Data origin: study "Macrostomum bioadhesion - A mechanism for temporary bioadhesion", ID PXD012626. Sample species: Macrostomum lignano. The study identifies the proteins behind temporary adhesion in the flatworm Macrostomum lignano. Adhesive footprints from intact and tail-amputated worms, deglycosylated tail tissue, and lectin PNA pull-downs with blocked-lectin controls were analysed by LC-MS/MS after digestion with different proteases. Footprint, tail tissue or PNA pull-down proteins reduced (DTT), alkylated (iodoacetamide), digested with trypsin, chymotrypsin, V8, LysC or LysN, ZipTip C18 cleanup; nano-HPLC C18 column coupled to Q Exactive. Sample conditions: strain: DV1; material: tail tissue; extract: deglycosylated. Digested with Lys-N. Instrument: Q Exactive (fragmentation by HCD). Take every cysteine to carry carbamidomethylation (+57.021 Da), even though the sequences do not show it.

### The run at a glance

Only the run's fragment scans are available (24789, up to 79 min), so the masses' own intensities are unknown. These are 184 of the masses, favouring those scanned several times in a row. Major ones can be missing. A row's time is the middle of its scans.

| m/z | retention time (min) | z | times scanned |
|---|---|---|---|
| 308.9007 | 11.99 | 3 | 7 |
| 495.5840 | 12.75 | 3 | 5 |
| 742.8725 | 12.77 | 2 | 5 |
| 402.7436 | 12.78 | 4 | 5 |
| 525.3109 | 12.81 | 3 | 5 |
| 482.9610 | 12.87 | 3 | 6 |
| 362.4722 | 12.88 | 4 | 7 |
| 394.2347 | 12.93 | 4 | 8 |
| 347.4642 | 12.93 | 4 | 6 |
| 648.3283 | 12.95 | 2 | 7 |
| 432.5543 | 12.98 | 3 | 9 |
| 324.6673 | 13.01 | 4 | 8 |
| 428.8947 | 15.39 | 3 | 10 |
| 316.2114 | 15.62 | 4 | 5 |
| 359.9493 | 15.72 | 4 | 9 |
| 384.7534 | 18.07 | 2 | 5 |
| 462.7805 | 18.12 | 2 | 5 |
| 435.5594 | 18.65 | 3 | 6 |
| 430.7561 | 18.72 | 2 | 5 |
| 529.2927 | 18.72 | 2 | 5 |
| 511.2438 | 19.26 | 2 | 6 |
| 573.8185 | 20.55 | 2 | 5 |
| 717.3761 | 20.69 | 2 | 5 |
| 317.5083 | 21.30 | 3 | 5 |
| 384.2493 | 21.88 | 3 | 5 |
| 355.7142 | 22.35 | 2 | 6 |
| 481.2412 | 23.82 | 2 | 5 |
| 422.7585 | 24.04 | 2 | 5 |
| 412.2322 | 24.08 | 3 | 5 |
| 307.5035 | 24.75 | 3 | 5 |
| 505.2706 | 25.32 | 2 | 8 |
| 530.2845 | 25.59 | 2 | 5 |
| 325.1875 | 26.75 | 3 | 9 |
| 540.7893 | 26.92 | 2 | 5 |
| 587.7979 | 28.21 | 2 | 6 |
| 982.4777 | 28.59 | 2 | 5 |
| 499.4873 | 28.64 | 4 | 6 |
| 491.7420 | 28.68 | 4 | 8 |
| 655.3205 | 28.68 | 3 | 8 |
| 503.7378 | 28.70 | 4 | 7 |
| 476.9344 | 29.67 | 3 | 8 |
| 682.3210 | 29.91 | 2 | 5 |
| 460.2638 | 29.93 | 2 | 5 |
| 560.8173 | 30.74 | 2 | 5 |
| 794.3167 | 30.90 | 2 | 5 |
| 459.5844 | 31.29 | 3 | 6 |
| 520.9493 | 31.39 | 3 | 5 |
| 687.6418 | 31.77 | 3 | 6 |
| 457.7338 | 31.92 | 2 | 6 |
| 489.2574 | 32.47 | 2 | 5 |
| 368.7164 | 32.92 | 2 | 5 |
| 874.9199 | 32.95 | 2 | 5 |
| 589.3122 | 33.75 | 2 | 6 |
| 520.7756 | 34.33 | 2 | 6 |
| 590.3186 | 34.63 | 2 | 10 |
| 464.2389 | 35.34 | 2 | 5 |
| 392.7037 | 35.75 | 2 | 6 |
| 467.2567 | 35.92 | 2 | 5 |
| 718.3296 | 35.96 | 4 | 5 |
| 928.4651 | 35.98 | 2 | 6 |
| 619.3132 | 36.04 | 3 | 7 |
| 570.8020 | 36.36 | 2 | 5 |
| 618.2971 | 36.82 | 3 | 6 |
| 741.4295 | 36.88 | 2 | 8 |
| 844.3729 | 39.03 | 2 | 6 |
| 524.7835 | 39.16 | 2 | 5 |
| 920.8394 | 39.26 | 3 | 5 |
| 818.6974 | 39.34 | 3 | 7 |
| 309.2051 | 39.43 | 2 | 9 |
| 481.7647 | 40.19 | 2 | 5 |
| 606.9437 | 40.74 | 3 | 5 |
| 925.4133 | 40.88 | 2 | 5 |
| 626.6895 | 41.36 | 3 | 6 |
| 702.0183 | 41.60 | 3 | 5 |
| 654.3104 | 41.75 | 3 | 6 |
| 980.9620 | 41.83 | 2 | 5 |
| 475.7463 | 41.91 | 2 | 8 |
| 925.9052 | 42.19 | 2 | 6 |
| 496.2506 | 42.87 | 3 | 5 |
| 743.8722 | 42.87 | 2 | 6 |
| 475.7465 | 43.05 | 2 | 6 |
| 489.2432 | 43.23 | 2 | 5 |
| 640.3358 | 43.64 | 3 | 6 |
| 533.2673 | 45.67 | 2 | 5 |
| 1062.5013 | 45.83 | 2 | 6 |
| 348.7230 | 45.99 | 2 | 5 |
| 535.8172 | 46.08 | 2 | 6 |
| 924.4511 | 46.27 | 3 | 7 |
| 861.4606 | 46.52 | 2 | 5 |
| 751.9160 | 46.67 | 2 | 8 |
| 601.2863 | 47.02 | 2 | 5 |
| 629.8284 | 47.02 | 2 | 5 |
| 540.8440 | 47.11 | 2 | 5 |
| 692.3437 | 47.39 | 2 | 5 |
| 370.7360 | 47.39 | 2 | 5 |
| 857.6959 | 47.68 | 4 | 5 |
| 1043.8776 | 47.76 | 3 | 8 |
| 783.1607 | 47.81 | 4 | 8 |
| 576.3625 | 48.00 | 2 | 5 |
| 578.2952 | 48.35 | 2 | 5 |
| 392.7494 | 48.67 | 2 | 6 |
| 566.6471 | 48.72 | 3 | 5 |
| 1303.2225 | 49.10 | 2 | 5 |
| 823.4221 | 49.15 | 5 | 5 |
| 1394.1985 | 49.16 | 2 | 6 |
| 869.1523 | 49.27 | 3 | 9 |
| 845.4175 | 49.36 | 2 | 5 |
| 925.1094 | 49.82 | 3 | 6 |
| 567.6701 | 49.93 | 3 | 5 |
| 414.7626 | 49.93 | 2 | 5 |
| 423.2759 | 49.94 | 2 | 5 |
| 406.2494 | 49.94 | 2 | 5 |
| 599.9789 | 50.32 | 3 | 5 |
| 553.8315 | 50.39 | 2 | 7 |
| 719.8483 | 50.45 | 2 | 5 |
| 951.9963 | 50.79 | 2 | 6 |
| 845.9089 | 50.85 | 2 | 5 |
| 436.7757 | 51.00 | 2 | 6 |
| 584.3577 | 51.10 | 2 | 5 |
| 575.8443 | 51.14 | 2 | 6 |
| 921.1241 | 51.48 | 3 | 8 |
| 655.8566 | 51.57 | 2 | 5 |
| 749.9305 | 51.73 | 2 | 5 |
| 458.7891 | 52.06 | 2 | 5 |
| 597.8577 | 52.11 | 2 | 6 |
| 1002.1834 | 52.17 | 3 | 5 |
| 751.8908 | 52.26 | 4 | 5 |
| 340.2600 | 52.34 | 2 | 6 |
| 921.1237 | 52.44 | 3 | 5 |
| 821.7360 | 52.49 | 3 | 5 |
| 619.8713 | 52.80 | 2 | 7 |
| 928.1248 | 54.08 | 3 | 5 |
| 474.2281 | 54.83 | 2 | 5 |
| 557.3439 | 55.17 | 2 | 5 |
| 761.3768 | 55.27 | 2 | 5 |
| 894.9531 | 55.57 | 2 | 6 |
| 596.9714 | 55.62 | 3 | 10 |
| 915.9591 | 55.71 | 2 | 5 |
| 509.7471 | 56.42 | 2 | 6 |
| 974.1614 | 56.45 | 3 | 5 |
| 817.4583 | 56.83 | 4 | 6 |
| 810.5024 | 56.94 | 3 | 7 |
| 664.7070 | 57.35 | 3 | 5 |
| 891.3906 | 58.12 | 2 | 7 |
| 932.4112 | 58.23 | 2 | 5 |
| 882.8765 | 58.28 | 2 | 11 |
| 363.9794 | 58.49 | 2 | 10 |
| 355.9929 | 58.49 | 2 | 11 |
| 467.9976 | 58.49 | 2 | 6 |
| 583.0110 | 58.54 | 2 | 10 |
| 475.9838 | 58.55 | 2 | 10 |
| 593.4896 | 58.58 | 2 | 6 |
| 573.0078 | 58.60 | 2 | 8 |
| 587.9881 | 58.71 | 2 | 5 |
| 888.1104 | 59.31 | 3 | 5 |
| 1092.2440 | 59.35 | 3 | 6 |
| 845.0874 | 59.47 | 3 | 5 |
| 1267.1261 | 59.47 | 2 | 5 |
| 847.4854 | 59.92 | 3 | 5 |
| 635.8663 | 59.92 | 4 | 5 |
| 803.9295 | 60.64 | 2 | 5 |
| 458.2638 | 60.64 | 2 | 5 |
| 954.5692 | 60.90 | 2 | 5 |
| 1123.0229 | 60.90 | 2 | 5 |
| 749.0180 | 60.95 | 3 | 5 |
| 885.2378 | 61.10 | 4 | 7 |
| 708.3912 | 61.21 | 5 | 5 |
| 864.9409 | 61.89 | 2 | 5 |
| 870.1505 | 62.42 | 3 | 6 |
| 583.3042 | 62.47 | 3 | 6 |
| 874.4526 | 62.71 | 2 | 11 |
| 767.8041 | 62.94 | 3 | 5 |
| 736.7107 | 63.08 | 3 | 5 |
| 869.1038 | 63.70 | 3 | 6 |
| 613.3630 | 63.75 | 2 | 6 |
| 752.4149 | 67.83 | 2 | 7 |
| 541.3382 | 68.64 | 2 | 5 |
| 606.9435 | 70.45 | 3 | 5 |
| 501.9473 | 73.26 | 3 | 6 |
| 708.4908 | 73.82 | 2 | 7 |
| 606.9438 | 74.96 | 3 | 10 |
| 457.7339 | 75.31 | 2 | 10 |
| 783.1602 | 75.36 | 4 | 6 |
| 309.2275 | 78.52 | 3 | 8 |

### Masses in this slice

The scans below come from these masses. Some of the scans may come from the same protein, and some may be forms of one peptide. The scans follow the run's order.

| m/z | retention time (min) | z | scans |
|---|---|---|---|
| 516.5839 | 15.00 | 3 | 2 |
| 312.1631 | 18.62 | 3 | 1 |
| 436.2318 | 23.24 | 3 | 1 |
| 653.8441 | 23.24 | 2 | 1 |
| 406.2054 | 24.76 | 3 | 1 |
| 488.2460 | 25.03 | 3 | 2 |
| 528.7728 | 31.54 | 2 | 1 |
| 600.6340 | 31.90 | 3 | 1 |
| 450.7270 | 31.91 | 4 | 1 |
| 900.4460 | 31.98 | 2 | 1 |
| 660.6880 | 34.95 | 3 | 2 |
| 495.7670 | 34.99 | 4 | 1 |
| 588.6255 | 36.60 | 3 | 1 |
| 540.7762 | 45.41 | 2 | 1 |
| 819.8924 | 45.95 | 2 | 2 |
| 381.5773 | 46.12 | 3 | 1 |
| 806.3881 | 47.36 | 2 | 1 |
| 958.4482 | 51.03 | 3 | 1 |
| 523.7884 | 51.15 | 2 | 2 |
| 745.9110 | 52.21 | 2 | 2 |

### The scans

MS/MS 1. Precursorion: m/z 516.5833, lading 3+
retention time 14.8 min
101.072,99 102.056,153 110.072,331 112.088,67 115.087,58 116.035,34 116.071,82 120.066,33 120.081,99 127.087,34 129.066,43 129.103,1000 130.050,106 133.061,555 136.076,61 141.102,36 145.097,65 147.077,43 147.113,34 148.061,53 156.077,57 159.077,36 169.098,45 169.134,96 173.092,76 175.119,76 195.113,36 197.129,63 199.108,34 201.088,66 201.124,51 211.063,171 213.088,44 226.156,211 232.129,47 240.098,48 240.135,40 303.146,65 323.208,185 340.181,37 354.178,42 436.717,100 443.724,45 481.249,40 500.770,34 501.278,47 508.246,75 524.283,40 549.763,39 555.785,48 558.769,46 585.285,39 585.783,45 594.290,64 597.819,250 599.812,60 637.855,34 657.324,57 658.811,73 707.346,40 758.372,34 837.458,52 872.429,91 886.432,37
Fragment matches: {"133.061": "y1", "102.056": "immonium E", "101.072": "immonium Q", "508.246": "b8^2", "658.811": "b11^2", "112.088": "immonium R-17", "594.290": "b10^2", "232.129": "y2", "558.769": "b9^2", "585.783": "b10-18^2 M+1", "443.724": "b7^2", "585.285": "b10-18^2", "549.763": "b9-18^2", "886.432": "b7", "758.372": "b6", "116.035": "y1-17"}
Top candidate: KRSQEEQETAEVN, probability 99%
From: Ig-like domain-containing protein (A0A1I8G0Z5)

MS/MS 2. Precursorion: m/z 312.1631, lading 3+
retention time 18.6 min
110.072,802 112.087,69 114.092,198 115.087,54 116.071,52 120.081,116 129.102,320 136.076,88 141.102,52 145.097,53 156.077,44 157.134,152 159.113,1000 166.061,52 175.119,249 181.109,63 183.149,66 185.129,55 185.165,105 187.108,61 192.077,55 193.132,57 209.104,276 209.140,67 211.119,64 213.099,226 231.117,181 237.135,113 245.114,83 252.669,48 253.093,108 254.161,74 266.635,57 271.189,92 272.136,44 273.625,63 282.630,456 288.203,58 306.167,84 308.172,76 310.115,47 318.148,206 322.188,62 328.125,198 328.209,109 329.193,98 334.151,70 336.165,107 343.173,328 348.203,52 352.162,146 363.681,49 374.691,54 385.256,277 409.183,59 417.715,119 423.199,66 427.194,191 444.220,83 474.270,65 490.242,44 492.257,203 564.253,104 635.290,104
Fragment matches: {"159.113": "a2", "110.072": "immonium H", "282.630": "y5^2", "209.104": "internal-AH", "213.099": "y2", "318.148": "y6^2", "328.125": "y3", "427.194": "y4", "157.134": "internal-IA-28", "352.162": "internal-HVD", "237.135": "internal-HV", "253.093": "internal-DH", "564.253": "y5", "635.290": "y6", "308.172": "internal-AHV", "209.140": "internal-HV-28", "423.199": "internal-AHVD", "181.109": "internal-AH-28", "273.625": "y5-18^2", "322.188": "internal-IAH", "187.108": "b2", "409.183": "y4-18", "185.129": "internal-IA", "374.691": "y7^2", "310.115": "y3-18"}
Top candidate: SVIAHVDHG, probability 99%
From: Tr-type G domain-containing protein (A0A1I8GCB3)

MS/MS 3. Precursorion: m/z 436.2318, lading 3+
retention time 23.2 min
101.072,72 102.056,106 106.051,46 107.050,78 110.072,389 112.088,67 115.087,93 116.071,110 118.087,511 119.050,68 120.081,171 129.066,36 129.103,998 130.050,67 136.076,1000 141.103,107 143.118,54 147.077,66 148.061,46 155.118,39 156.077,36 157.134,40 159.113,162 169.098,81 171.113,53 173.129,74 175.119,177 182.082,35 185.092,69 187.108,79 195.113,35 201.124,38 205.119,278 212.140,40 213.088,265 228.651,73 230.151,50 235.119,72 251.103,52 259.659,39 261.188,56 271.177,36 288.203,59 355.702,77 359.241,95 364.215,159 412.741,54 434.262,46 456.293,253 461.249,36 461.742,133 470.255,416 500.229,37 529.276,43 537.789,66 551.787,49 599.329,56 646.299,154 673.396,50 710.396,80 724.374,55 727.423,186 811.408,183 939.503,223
Fragment matches: {"136.076": "immonium Y", "118.087": "y1", "470.255": "b9^2", "205.119": "y2", "939.503": "b9", "727.423": "b7", "364.215": "b7^2", "461.742": "b9-17^2", "710.396": "b7-17", "187.108": "y2-18", "355.702": "b7-17^2", "112.088": "immonium R-17", "412.741": "b8^2", "551.787": "b10^2", "461.249": "b9-18^2"}
Top candidate: KSLRAGNPDYSV, probability 90%
From: Glutathione transferase (A0A1I8F2T9)

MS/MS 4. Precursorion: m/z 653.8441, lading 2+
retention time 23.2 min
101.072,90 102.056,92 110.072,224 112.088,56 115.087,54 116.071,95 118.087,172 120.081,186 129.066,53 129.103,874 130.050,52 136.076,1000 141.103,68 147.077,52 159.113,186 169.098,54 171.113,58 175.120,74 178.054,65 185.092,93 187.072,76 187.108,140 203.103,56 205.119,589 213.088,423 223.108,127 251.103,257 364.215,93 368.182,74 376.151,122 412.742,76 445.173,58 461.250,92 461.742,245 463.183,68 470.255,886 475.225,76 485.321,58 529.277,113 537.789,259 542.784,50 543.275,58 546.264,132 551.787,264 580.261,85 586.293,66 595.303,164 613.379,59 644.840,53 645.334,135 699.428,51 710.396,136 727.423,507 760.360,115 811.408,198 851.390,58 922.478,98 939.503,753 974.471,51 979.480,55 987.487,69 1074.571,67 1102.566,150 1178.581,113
The same neutral mass as scan 3, in a different charge state and at about the same time. Shared peaks include that scan's b7, b7^2, b8^2, b9, b9^2, b10^2, y1 and y2.
Fragment matches: {"136.076": "immonium Y", "470.255": "b9^2", "939.503": "b9", "205.119": "y2", "727.423": "b7", "213.088": "internal-PD", "551.787": "b10^2", "251.103": "internal-YS", "461.742": "b9-17^2", "118.087": "y1", "595.303": "b11^2", "1102.566": "b10", "187.108": "y2-18", "710.396": "b7-17", "645.334": "p-17^2", "223.108": "internal-YS-28", "376.151": "internal-PDY", "1178.581": "y11", "922.478": "b9-17", "185.092": "internal-PD-28", "364.215": "b7^2", "461.250": "b9-18^2", "101.072": "internal-AG-28", "580.261": "y5", "412.742": "b8^2", "368.182": "y3", "463.183": "internal-PDYS", "1074.571": "a10", "586.293": "b11-18^2", "613.379": "b6", "543.275": "b10-17^2", "485.321": "b4", "112.088": "immonium R-17", "129.066": "internal-AG", "644.840": "p-18^2", "699.428": "a7", "542.784": "b10-18^2"}
Top candidate: KSLRAGNPDYSV, probability 99%
From: Glutathione transferase (A0A1I8F2T9)

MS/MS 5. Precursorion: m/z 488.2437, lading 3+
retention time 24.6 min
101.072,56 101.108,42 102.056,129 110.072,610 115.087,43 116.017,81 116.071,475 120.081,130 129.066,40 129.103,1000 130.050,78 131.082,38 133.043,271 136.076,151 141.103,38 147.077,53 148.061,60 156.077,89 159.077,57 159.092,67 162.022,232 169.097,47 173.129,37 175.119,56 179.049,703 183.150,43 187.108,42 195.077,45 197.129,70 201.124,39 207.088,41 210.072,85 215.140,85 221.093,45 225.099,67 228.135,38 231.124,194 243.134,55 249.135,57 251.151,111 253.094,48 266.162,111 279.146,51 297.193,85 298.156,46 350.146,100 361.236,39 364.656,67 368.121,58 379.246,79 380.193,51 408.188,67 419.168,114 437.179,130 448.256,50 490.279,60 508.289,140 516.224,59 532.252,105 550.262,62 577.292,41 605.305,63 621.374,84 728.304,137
Fragment matches: {"179.049": "y1", "110.072": "immonium H", "133.043": "immonium C(cam)", "508.289": "b4", "728.304": "y6", "437.179": "internal-PDHS", "102.056": "immonium E", "266.162": "b2", "350.146": "internal-PDH", "621.374": "b5", "379.246": "b3", "364.656": "y6^2", "550.262": "internal-PDHSI", "490.279": "b4-18", "516.224": "y4", "249.135": "b2-17", "380.193": "internal-HLE", "101.108": "a1", "577.292": "b10-18^2", "361.236": "b3-18"}
Top candidate: KHLEINPDHSIC, probability 99%
From: Heat shock protein 90 (hsp90, A0A0M4HFL9)

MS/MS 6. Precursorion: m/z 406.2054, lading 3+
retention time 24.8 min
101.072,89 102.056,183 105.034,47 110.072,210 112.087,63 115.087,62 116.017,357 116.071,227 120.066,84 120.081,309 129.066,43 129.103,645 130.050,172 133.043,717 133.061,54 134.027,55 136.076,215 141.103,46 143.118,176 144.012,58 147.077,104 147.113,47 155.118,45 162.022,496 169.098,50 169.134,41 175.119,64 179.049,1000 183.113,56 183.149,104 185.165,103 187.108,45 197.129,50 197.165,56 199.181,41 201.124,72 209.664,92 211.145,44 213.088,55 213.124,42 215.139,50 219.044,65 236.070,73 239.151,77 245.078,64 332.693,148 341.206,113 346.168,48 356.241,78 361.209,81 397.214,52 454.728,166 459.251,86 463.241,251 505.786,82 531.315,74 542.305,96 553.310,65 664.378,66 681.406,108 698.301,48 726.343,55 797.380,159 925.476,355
Fragment matches: {"179.049": "y1", "133.043": "immonium C(cam)", "925.476": "b8", "463.241": "b8^2", "102.056": "immonium E", "454.728": "b8-17^2", "332.693": "b6-17^2", "341.206": "b6^2", "681.406": "b6", "356.241": "b3", "664.378": "b6-17", "112.087": "immonium R-17", "183.113": "b2-17", "397.214": "b7-17^2"}
Top candidate: KARPLDEDLC, probability 90%
From: a variant or close relative of Tr-type G domain-containing protein (A0A1I8GCB3)

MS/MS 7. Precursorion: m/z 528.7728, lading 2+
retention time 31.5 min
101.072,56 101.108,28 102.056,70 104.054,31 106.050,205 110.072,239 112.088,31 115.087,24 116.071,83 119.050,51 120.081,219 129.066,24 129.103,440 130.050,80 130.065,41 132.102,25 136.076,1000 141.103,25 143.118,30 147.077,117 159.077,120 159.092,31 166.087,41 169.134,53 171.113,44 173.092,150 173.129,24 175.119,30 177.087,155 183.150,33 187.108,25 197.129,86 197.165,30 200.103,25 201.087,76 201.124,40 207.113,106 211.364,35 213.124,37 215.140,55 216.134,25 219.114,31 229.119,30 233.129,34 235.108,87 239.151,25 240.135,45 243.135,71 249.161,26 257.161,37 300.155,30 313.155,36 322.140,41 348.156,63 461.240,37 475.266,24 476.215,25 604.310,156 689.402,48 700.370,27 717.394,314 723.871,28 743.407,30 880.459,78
Fragment matches: {"136.076": "immonium Y", "717.394": "b6", "120.081": "immonium F", "106.050": "y1", "604.310": "b5", "177.087": "y2", "173.092": "internal-AE-28", "159.077": "y2-18", "207.113": "internal-YA-28", "235.108": "internal-YA", "880.459": "b7", "201.087": "internal-AE", "243.135": "internal-EI", "102.056": "immonium E", "348.156": "internal-FAE", "101.072": "immonium Q", "215.140": "internal-EI-28", "689.402": "a6", "240.135": "b2-17", "322.140": "y3-18", "257.161": "b2", "461.240": "internal-FAEI", "219.114": "internal-FA", "101.108": "a1", "700.370": "b6-17", "239.151": "b2-18", "476.215": "internal-QFAE", "475.266": "b4"}
Top candidate: KQFAEIYAS, probability 99%
From: Tr-type G domain-containing protein (A0A1I8GCB3)

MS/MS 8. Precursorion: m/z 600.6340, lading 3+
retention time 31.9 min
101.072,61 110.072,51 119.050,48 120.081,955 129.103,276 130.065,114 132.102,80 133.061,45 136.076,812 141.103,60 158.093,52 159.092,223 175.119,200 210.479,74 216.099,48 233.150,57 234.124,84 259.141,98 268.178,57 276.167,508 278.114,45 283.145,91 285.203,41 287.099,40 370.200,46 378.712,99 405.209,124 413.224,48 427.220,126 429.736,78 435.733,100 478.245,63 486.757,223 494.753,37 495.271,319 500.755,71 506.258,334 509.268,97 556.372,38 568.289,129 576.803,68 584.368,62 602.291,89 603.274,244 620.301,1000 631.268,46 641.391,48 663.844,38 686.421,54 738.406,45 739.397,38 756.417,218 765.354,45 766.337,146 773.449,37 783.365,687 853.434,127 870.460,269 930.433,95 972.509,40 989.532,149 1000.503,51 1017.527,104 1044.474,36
Fragment matches: {"620.301": "y5", "120.081": "immonium F", "136.076": "immonium Y", "783.365": "y6", "276.167": "y2", "506.258": "y4", "870.460": "b7", "603.274": "y5-17", "159.092": "immonium W", "756.417": "b6", "175.119": "y1", "989.532": "a8", "766.337": "y6-17", "853.434": "b7-17", "427.220": "b7-17^2", "405.209": "y3", "1017.527": "b8", "435.733": "b7^2", "378.712": "b6^2", "259.141": "y2-17", "509.268": "b8^2", "930.433": "y7", "602.291": "y5-18", "500.755": "b8-17^2", "584.368": "b4", "268.178": "b2-17", "158.093": "y1-17", "1000.503": "b8-17", "216.099": "internal-NT", "641.391": "b5", "370.200": "b6-17^2", "738.406": "b6-18", "278.114": "internal-YN", "765.354": "y6-18", "285.203": "b2", "287.099": "internal-GDN", "556.372": "a4", "739.397": "b6-17", "1044.474": "y8"}
Top candidate: KRLWGDNFYNTETR, probability 99%
From: Tr-type G domain-containing protein (A0A1I8GCB3)

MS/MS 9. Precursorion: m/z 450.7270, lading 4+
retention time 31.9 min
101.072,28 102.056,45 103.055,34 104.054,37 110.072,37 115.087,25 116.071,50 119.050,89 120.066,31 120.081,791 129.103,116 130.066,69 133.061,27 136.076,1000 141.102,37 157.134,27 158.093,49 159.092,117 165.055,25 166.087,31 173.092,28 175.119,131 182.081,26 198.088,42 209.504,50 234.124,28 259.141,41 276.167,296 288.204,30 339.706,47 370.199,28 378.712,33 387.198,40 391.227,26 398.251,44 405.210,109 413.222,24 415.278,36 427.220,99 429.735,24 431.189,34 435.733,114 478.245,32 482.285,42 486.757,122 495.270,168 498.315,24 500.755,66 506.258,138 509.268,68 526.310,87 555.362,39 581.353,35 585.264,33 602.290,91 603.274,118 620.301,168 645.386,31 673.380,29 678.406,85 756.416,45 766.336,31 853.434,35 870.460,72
The same neutral mass as scan 8, in a different charge state and at about the same time. The peaks in common include that scan's b7, b7^2, b8^2, y1, y2, y3, y4 and y5.
Fragment matches: {"136.076": "immonium Y", "120.081": "immonium F", "276.167": "y2", "620.301": "y5", "506.258": "y4", "175.119": "y1", "603.274": "y5-17", "159.092": "immonium W", "435.733": "b7^2", "405.210": "y3", "427.220": "b7-17^2", "602.290": "y5-18", "870.460": "b7", "509.268": "b8^2", "500.755": "b8-17^2", "158.093": "y1-17", "756.416": "b6", "102.056": "immonium E", "259.141": "y2-17", "387.198": "y3-18", "853.434": "b7-17", "378.712": "b6^2", "766.336": "y6-17", "370.199": "b6-17^2"}
Top candidate: KRLWGDNFYNTETR, probability 99%
From: Tr-type G domain-containing protein (A0A1I8GCB3)

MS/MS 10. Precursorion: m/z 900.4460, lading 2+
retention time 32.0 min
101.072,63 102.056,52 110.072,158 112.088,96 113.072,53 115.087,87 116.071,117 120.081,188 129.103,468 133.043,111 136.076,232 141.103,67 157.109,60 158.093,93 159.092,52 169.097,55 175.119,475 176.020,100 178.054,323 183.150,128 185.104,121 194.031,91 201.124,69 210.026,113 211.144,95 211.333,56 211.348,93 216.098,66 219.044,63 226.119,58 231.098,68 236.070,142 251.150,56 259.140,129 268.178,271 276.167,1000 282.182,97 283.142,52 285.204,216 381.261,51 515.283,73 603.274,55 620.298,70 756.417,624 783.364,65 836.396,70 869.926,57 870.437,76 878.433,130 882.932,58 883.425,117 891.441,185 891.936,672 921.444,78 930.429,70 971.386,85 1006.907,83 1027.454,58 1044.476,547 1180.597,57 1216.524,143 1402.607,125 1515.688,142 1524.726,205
Same neutral mass as scan 9, in a different charge state and at about the same time. The peaks in common include that scan's b6, y1, y2 and y5.
Fragment matches: {"276.167": "y2", "891.936": "p-17^2", "756.417": "b6", "1044.476": "y8", "175.119": "y1", "268.178": "b2-17", "136.076": "immonium Y", "285.204": "b2", "1524.726": "b12", "120.081": "immonium F", "891.441": "p-18^2", "1216.524": "y10", "1515.688": "y12", "259.140": "y2-17", "1402.607": "y11", "112.088": "immonium R-17", "158.093": "y1-17", "930.429": "y7", "836.396": "y13^2", "620.298": "y5", "231.098": "internal-TE", "216.098": "internal-NT", "783.364": "y6", "157.109": "y1-18", "1027.454": "y8-17", "1180.597": "b9", "603.274": "y5-17", "159.092": "immonium W", "102.056": "immonium E", "381.261": "b3-17"}
Top candidate: KRLWGDNFYNTETR, probability 99%
From: Tr-type G domain-containing protein (A0A1I8GCB3)

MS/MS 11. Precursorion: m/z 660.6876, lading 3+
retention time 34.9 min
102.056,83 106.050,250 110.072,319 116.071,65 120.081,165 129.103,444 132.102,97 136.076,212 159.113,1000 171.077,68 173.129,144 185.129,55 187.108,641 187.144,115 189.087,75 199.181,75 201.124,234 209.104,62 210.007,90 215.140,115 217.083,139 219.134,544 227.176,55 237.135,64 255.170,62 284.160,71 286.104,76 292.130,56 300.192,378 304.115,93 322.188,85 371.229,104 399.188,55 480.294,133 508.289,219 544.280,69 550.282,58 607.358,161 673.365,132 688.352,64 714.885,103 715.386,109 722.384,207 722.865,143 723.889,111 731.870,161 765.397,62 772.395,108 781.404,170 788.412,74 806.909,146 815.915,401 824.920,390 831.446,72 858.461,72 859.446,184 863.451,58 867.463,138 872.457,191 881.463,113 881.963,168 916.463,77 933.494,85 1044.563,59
Fragment matches: {"159.113": "a2", "187.108": "b2", "219.134": "y2", "815.915": "b16-18^2", "824.920": "b16^2", "300.192": "b3", "110.072": "immonium H", "106.050": "y1", "201.124": "y2-18", "508.289": "b5", "722.384": "b7", "872.457": "b17-18^2", "859.446": "b8", "781.404": "b15^2", "881.963": "b17^2 M+1", "607.358": "b6", "217.083": "internal-TD", "480.294": "a5", "673.365": "b13^2", "215.140": "internal-TL", "187.144": "internal-TL-28", "881.463": "b17^2", "723.889": "b14^2", "715.386": "b14-18^2 M+1", "772.395": "b15-18^2", "371.229": "b4", "714.885": "b14-18^2", "304.115": "internal-TDS", "322.188": "internal-IAH", "916.463": "b9", "286.104": "internal-TDS-18", "189.087": "internal-ST", "199.181": "internal-LL-28", "831.446": "y8-18", "171.077": "internal-ST-18", "237.135": "internal-HV", "209.104": "internal-AH", "1044.563": "b10", "185.129": "internal-IA", "227.176": "internal-LL"}
Top candidate: SVIAHVDHGKSTLTDSLLS, probability 99%
From: Tr-type G domain-containing protein (A0A1I8GCB3)

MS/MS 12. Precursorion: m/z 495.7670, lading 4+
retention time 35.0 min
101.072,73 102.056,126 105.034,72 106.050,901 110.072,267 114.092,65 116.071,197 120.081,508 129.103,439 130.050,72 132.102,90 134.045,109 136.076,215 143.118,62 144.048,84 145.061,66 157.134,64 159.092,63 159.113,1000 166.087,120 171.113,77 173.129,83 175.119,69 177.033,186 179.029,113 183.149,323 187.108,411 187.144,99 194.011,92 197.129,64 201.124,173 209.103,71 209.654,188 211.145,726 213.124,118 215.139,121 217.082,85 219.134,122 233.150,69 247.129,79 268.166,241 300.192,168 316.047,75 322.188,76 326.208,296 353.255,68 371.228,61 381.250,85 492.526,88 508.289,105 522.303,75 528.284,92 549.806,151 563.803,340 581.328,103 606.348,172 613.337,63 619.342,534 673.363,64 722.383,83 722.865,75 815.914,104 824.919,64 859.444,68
The same neutral mass as scan 11, in a different charge state and at about the same time. Shared peaks include that scan's b4, b5, b7, b8, b13^2, b16^2, y1 and y2.
Fragment matches: {"159.113": "a2", "106.050": "y1", "187.108": "b2", "110.072": "immonium H", "201.124": "y2-18", "300.192": "b3", "219.134": "y2", "508.289": "b5", "815.914": "b16-18^2", "722.383": "b7", "322.188": "internal-IAH", "859.444": "b8", "824.919": "b16^2", "673.363": "b13^2", "371.228": "b4"}
Top candidate: SVIAHVDHGKSTLTDSLLS, probability 99%
From: Tr-type G domain-containing protein (A0A1I8GCB3)

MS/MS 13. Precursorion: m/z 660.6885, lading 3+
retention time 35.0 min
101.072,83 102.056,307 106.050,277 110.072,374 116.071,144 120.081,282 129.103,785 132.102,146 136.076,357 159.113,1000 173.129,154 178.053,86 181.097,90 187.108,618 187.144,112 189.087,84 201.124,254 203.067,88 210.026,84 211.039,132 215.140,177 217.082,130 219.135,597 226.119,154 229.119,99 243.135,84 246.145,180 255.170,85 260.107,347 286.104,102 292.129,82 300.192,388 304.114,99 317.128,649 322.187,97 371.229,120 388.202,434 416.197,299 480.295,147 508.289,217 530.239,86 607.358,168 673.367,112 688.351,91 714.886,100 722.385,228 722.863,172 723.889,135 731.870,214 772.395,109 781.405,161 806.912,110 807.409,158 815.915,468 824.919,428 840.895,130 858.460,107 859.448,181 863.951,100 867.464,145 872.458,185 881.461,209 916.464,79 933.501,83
The same precursor as scan 11 and at about the same time. The peaks in common include that scan's b9, b13^2, b14^2, b15^2, b16^2, b17^2, y1 and y2.
Fragment matches: {"159.113": "a2", "187.108": "b2", "219.135": "y2", "815.915": "b16-18^2", "824.919": "b16^2", "300.192": "b3", "110.072": "immonium H", "106.050": "y1", "201.124": "y2-18", "722.385": "b7", "508.289": "b5", "881.461": "b17^2", "872.458": "b17-18^2", "859.448": "b8", "215.140": "internal-TL", "607.358": "b6", "781.405": "b15^2", "480.295": "a5", "723.889": "b14^2", "217.082": "internal-TD", "371.229": "b4", "673.367": "b13^2", "187.144": "internal-TL-28", "772.395": "b15-18^2", "286.104": "internal-TDS-18", "714.886": "b14-18^2", "304.114": "internal-TDS", "322.187": "internal-IAH", "203.067": "internal-DS", "189.087": "internal-ST", "916.464": "b9"}
Top candidate: SVIAHVDHGKSTLTDSLLS, probability 99%
From: Tr-type G domain-containing protein (A0A1I8GCB3)

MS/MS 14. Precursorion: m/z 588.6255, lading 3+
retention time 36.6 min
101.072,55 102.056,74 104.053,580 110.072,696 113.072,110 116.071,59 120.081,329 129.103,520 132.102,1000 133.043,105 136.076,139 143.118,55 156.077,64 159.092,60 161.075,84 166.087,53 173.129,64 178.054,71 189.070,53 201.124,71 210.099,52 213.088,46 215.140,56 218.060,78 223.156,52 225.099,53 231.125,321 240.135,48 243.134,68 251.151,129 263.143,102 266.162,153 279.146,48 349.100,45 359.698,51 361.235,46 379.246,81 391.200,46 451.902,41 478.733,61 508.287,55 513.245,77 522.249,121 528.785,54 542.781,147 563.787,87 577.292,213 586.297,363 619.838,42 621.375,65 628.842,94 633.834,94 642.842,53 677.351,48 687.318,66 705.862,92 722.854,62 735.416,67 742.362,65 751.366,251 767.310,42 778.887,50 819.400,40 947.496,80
Compared with scan 5, this peptide measures about 301.15 Da heavier. Recurring here: that scan's b2, b3, b4 and b5.
Fragment matches: {"132.102": "y1", "110.072": "immonium H", "104.053": "immonium M", "586.297": "b10^2", "751.366": "b13^2", "577.292": "b10-18^2", "266.162": "b2", "542.781": "b9^2", "251.151": "internal-HL", "133.043": "immonium C(cam)", "263.143": "y2", "633.834": "b11-18^2", "161.075": "internal-GM-28", "379.246": "b3", "947.496": "b8", "218.060": "internal-CG", "102.056": "immonium E", "201.124": "internal-SI", "243.134": "internal-LE", "735.416": "b6", "621.375": "b5", "742.362": "b13-18^2", "173.129": "internal-SI-28", "722.854": "b12^2", "215.140": "internal-LE-28", "508.287": "b4", "642.842": "b11^2", "225.099": "internal-HS", "189.070": "internal-GM", "223.156": "internal-HL-28", "359.698": "b6-17^2", "213.088": "internal-PD", "361.235": "b3-18", "349.100": "internal-CGM"}
Top candidate: KHLEINPDHSICGML, probability 99%
From: Heat shock protein 90 (hsp90, A0A0M4HFL9)

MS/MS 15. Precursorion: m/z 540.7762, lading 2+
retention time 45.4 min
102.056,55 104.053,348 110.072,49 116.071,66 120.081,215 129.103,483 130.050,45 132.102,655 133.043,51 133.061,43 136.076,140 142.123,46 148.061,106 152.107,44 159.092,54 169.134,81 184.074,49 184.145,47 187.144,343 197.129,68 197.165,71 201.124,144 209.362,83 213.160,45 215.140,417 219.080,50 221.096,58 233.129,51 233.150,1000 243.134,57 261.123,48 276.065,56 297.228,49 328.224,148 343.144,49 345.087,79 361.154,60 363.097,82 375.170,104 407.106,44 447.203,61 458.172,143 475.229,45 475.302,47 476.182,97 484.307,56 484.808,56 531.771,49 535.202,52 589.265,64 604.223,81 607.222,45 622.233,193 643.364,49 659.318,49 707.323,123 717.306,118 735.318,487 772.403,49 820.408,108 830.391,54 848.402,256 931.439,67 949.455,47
Fragment matches: {"233.150": "y2", "132.102": "y1", "735.318": "b6", "215.140": "y2-18", "104.053": "immonium M", "848.402": "b7", "622.233": "b5", "328.224": "y3-18", "201.124": "internal-SL", "707.323": "a6", "717.306": "b6-18", "820.408": "a7", "375.170": "b3", "476.182": "internal-DCSL", "363.097": "internal-DCS", "604.223": "b5-18", "345.087": "internal-DCS-18", "931.439": "b8-18", "361.154": "internal-CSL", "276.065": "internal-DC", "830.391": "b7-18", "535.202": "b4", "133.043": "immonium C(cam)", "531.771": "p-18^2", "343.144": "internal-CSL-18", "949.455": "b8", "475.229": "b8^2", "407.106": "internal-MDC"}
Top candidate: KMDCSLLTL, probability 99%
From: Tr-type G domain-containing protein (A0A1I8GCB3)

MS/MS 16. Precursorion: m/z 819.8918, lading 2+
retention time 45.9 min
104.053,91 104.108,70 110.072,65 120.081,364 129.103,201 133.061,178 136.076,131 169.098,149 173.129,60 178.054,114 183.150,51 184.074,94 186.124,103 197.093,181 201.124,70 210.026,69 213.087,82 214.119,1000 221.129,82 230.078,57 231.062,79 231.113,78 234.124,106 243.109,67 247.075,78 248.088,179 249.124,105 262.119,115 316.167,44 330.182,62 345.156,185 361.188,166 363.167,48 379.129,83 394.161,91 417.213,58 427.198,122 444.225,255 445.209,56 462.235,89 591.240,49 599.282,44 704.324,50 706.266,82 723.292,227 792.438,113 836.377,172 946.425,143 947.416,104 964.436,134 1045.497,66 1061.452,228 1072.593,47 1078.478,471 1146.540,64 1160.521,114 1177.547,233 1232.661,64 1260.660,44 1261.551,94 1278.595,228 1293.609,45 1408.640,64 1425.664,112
Fragment matches: {"214.119": "b2", "1078.478": "y9", "120.081": "immonium F", "444.225": "b4-18", "1177.547": "y10", "1278.595": "y11", "1061.452": "y9-17", "723.292": "y6", "345.156": "internal-NFT-18", "197.093": "b2-17", "248.088": "y2", "133.061": "y1", "836.377": "y7", "361.188": "b3", "946.425": "y8-18", "964.436": "y8", "262.119": "internal-NF", "1160.521": "y10-17", "1425.664": "y12", "234.124": "internal-NF-28", "249.124": "internal-FT", "947.416": "y8-17", "186.124": "a2", "104.053": "immonium M", "462.235": "b4", "379.129": "y3", "706.266": "y6-17", "221.129": "internal-FT-28", "231.062": "y2-17", "231.113": "internal-FT-18", "247.075": "internal-MD", "201.124": "internal-TV", "243.109": "internal-NQ", "1408.640": "y12-17", "1232.661": "a11", "173.129": "internal-TV-28", "230.078": "y2-18", "445.209": "b4-17", "704.324": "y12-18^2", "363.167": "internal-NFT", "1072.593": "b9", "1260.660": "b11"}
Top candidate: VNFTVNQIRGMMDN, probability 99%
From: Tr-type G domain-containing protein (A0A1I8GCB3)

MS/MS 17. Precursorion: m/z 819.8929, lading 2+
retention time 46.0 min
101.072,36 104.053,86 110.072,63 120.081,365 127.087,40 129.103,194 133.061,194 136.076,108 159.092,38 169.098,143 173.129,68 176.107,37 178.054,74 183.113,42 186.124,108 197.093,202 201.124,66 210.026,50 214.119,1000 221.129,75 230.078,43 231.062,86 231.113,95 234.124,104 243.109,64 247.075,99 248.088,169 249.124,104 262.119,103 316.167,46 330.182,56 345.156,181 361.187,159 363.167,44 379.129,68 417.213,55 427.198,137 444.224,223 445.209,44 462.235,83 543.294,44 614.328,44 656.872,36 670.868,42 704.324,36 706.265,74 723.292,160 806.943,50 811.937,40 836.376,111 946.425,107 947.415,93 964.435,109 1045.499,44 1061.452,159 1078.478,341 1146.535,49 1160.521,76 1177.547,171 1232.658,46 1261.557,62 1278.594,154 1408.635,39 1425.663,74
The same precursor as scan 16 and at about the same time. Shared peaks include that scan's y3, y6, y7, y8, y9, y10, y11 and y12.
Fragment matches: {"214.119": "b2", "120.081": "immonium F", "1078.478": "y9", "444.224": "b4-18", "197.093": "b2-17", "133.061": "y1", "345.156": "internal-NFT-18", "1177.547": "y10", "248.088": "y2", "723.292": "y6", "361.187": "b3", "1061.452": "y9-17", "1278.594": "y11", "836.376": "y7", "964.435": "y8", "186.124": "a2", "946.425": "y8-18", "234.124": "internal-NF-28", "249.124": "internal-FT", "262.119": "internal-NF", "247.075": "internal-MD", "231.113": "internal-FT-18", "947.415": "y8-17", "104.053": "immonium M", "231.062": "y2-17", "462.235": "b4", "1160.521": "y10-17", "221.129": "internal-FT-28", "706.265": "y6-17", "1425.663": "y12", "173.129": "internal-TV-28", "379.129": "y3", "201.124": "internal-TV", "243.109": "internal-NQ", "1261.557": "y11-17", "363.167": "internal-NFT", "445.209": "b4-17", "543.294": "b5-18", "230.078": "y2-18", "183.113": "internal-TV-18", "1408.635": "y12-17", "101.072": "immonium Q", "704.324": "y12-18^2"}
Top candidate: VNFTVNQIRGMMDN, probability 99%
From: Tr-type G domain-containing protein (A0A1I8GCB3)

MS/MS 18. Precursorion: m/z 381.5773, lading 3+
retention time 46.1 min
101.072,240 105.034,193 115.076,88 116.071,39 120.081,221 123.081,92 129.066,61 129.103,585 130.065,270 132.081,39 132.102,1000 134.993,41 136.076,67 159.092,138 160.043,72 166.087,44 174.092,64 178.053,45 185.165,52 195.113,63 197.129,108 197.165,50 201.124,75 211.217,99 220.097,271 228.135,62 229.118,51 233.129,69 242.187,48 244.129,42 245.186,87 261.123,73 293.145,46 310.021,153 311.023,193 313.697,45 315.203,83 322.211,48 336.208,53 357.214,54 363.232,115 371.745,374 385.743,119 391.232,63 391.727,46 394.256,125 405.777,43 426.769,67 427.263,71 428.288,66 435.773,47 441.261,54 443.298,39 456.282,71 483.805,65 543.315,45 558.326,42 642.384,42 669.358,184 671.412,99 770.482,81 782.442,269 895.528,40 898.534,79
Fragment matches: {"132.102": "y1", "101.072": "immonium Q", "385.743": "b7^2", "671.412": "b6", "245.186": "y2", "315.203": "b3", "770.482": "b7", "898.534": "b8", "456.282": "internal-VKDL", "441.261": "b8-17^2", "357.214": "internal-KDL", "336.208": "b6^2", "558.326": "b5", "443.298": "b4"}
Top candidate: KSVKDLVQLL, probability 99%
From: Heat shock protein 90 (hsp90, A0A0M4HFL9)

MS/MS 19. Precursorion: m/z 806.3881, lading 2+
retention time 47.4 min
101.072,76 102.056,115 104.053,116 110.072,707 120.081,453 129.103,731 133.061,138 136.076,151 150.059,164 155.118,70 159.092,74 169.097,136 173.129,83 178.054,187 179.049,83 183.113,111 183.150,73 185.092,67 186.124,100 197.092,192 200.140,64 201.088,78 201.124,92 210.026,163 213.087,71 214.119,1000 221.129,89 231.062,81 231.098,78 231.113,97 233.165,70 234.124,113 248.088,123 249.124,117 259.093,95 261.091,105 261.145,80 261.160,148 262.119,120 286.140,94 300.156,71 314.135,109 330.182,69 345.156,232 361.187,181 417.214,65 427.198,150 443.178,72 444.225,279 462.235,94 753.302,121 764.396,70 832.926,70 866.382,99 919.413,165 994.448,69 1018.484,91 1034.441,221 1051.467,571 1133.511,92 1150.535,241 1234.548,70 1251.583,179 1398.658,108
Fragment matches: {"214.119": "b2", "1051.467": "y9", "120.081": "immonium F", "444.225": "b4-18", "1150.535": "y10", "1034.441": "y9-17", "197.092": "b2-17", "361.187": "b3", "1251.583": "y11", "133.061": "y1", "248.088": "y2", "753.302": "y6", "262.119": "internal-NF", "249.124": "internal-FT", "104.053": "immonium M", "234.124": "internal-NF-28", "183.113": "internal-TV-18", "1398.658": "y12", "186.124": "a2", "866.382": "y7", "231.113": "internal-FT-18", "462.235": "b4", "201.124": "internal-TV", "1133.511": "y10-17", "221.129": "internal-FT-28", "173.129": "internal-TV-28", "231.062": "y2-17", "101.072": "immonium Q", "1234.548": "y11-17", "994.448": "y8"}
Top candidate: VNFTVGQIRSMMDN, probability 99%
From: a variant or close relative of Tr-type G domain-containing protein (A0A1I8GCB3)

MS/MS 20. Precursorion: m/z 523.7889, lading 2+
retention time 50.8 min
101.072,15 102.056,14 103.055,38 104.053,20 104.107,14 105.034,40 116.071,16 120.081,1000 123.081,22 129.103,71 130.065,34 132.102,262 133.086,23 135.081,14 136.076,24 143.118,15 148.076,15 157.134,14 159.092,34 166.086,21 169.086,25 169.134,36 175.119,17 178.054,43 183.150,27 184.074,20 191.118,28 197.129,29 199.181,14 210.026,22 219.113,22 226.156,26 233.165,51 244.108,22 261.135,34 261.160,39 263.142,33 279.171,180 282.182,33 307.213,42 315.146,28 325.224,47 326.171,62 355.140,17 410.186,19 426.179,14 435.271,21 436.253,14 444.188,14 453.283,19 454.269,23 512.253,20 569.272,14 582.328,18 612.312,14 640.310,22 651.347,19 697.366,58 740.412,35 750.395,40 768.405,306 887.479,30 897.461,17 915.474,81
Fragment matches: {"120.081": "immonium F", "768.405": "b7", "132.102": "y1", "279.171": "y2", "915.474": "b8", "326.171": "internal-PVE", "697.366": "b6", "325.224": "b3", "307.213": "b3-18", "750.395": "b7-18", "261.160": "y2-18", "169.134": "internal-PV-28", "740.412": "a7", "159.092": "immonium W", "887.479": "a8", "197.129": "internal-PV", "191.118": "internal-AF-28", "315.146": "internal-WGA", "226.156": "b2", "454.269": "b4", "244.108": "internal-WG", "219.113": "internal-AF", "640.310": "internal-PVEWGA", "512.253": "internal-PVEW", "897.461": "b8-18", "444.188": "internal-EWGA", "569.272": "internal-PVEWG", "102.056": "immonium E", "436.253": "b4-18"}
Top candidate: KPVEWGAFL, probability 99%
From: Glutathione transferase (A0A1I8F2T9)

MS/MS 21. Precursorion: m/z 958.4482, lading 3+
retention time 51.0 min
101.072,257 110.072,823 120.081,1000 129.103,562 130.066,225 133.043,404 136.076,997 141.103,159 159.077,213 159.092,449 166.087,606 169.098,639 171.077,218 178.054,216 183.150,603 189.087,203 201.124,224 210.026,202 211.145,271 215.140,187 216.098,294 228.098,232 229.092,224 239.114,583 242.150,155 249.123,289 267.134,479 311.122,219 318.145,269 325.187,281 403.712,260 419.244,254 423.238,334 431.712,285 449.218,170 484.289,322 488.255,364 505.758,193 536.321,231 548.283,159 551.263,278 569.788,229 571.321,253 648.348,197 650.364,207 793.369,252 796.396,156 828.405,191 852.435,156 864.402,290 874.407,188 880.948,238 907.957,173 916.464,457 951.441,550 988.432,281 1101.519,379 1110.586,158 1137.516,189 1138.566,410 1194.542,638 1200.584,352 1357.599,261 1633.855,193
Fragment matches: {"136.076": "immonium Y", "1194.542": "y10", "951.441": "y8", "159.092": "immonium W", "133.043": "immonium C(cam)", "1101.519": "b9", "1200.584": "b10", "484.289": "b4", "864.402": "y7", "988.432": "b8", "551.263": "b9^2", "1357.599": "y11", "101.072": "immonium Q", "419.244": "y3", "571.321": "b5", "793.369": "y6", "650.364": "b6-18", "828.405": "b7", "1137.516": "y9", "548.283": "y4"}
Top candidate: RLVDSPCCIVTSQYGWSANMERIM, probability 99%
From: Heat shock protein 90 (hsp90, A0A0M4HFL9)

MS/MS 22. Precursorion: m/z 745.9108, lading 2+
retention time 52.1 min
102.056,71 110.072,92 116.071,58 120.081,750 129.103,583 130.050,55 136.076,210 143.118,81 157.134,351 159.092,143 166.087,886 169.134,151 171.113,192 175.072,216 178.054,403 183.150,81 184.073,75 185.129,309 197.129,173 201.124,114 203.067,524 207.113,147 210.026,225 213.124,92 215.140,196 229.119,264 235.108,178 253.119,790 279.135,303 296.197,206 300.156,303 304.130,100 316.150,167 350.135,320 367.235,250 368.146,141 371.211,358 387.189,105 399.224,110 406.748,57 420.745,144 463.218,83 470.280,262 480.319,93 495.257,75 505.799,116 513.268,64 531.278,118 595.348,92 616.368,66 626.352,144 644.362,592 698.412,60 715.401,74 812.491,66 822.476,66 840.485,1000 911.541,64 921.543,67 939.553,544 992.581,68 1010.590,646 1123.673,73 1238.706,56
Fragment matches: {"840.485": "b8", "166.087": "y1", "253.119": "y2", "120.081": "immonium F", "1010.590": "b10", "644.362": "b6", "939.553": "b9", "203.067": "internal-SD", "371.211": "b7^2", "157.134": "internal-AI-28", "350.135": "y3-18", "185.129": "internal-AI", "300.156": "internal-AID", "229.119": "internal-DL", "470.280": "b9^2", "367.235": "internal-PVVA", "175.072": "internal-SD-28", "296.197": "internal-PVV", "171.113": "internal-VA", "235.108": "y2-18", "197.129": "internal-PV", "316.150": "internal-SDL", "169.134": "internal-PV-28", "626.352": "b6-18", "420.745": "b8^2", "368.146": "y3", "531.278": "b5", "505.799": "b10^2", "201.124": "internal-TV", "399.224": "b4-17", "387.189": "internal-AIDS", "480.319": "internal-PVVAI", "213.124": "b2-17", "595.348": "internal-PVVAID", "463.218": "y4-18", "143.118": "internal-VA-28", "1123.673": "b11", "992.581": "b10-18", "921.543": "b9-18", "812.491": "a8", "616.368": "a6", "822.476": "b8-18", "513.268": "b5-18", "1238.706": "b12"}
Top candidate: KTVSDLPVVAIDSF, probability 99%
From: Thioredoxin domain-containing protein (A0A1I8FUX5)

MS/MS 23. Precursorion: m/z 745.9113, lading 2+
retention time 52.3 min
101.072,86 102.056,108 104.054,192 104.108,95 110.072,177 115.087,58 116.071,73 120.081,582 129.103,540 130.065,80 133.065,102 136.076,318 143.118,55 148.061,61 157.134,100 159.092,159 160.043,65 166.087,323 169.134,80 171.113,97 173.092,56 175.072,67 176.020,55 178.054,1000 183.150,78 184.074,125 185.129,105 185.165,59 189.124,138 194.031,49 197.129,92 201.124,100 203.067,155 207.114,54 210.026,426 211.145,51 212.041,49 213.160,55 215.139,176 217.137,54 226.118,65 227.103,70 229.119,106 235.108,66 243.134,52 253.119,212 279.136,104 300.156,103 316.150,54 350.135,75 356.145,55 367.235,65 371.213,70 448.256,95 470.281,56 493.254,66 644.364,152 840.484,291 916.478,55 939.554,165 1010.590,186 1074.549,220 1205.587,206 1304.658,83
Same precursor as scan 22 and at about the same time. The peaks in common include that scan's b6, b7^2, b8, b9, b9^2, b10, y1 and y2.
Fragment matches: {"120.081": "immonium F", "166.087": "y1", "840.484": "b8", "253.119": "y2", "1010.590": "b10", "939.554": "b9", "644.364": "b6", "300.156": "internal-AID", "350.135": "y3-18", "371.213": "b7^2", "235.108": "y2-18", "367.235": "internal-PVVA", "470.281": "b9^2", "316.150": "internal-SDL"}
Top candidate: KTVSDLPVVAIDSF, probability 99%
From: Thioredoxin domain-containing protein (A0A1I8FUX5)
Probably mixed in: KTFAPEEISAMVLG [z=2] - y2 189.124, b4 448.256, b8 916.478, b10 1074.549, b11 1205.587, b12 1304.658

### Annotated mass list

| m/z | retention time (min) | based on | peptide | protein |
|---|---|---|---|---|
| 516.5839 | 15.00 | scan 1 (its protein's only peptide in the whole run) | KRSQEEQETAEVN | Ig-like domain-containing protein (A0A1I8G0Z5) (rests on one peptide) |
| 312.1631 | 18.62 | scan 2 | SVIAHVDHG | Tr-type G domain-containing protein (A0A1I8GCB3) |
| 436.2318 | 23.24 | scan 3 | KSLRAGNPDYSV | Glutathione transferase (A0A1I8F2T9) |
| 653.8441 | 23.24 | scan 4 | KSLRAGNPDYSV | Glutathione transferase (A0A1I8F2T9) |
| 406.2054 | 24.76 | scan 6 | KARPLDEDLC | a variant or close relative of Tr-type G domain-containing protein (A0A1I8GCB3) |
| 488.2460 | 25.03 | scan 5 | KHLEINPDHSIC | hsp90 |
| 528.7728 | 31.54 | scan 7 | KQFAEIYAS | Tr-type G domain-containing protein (A0A1I8GCB3) |
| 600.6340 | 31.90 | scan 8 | KRLWGDNFYNTETR | Tr-type G domain-containing protein (A0A1I8GCB3) |
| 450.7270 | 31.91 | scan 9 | KRLWGDNFYNTETR | Tr-type G domain-containing protein (A0A1I8GCB3) |
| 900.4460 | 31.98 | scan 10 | KRLWGDNFYNTETR | Tr-type G domain-containing protein (A0A1I8GCB3) |
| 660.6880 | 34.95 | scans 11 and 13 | SVIAHVDHGKSTLTDSLLS | Tr-type G domain-containing protein (A0A1I8GCB3) |
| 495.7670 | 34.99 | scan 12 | SVIAHVDHGKSTLTDSLLS | Tr-type G domain-containing protein (A0A1I8GCB3) |
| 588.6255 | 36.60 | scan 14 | KHLEINPDHSICGML | hsp90 |
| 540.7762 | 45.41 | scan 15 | KMDCSLLTL | Tr-type G domain-containing protein (A0A1I8GCB3) |
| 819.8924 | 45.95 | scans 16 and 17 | VNFTVNQIRGMMDN | Tr-type G domain-containing protein (A0A1I8GCB3) |
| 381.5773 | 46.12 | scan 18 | KSVKDLVQLL | hsp90 |
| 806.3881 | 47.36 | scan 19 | VNFTVGQIRSMMDN | a variant or close relative of Tr-type G domain-containing protein (A0A1I8GCB3) |
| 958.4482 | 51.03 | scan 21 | RLVDSPCCIVTSQYGWSANMERIM | hsp90 |
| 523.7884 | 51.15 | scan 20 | KPVEWGAFL | Glutathione transferase (A0A1I8F2T9) |
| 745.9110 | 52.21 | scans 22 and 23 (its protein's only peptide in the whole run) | KTVSDLPVVAIDSF | Thioredoxin domain-containing protein (A0A1I8FUX5) (rests on one peptide) |

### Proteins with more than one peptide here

- Scans 2, 6, 7, 8, 9, 10, 11, 12, 13, 15, 16, 17 and 19: 8 peptides of Tr-type G domain-containing protein (A0A1I8GCB3) or of its close relatives.
- Scans 3, 4 and 20: 2 peptides of Glutathione transferase (A0A1I8F2T9). These scans cover residues 442-462 of its 462 residues.
- Scans 5, 14, 18 and 21: 4 peptides of Heat shock protein 90 (hsp90, A0A0M4HFL9). These scans cover residues 577-600, 618-632 and 643-652 of its 720 residues.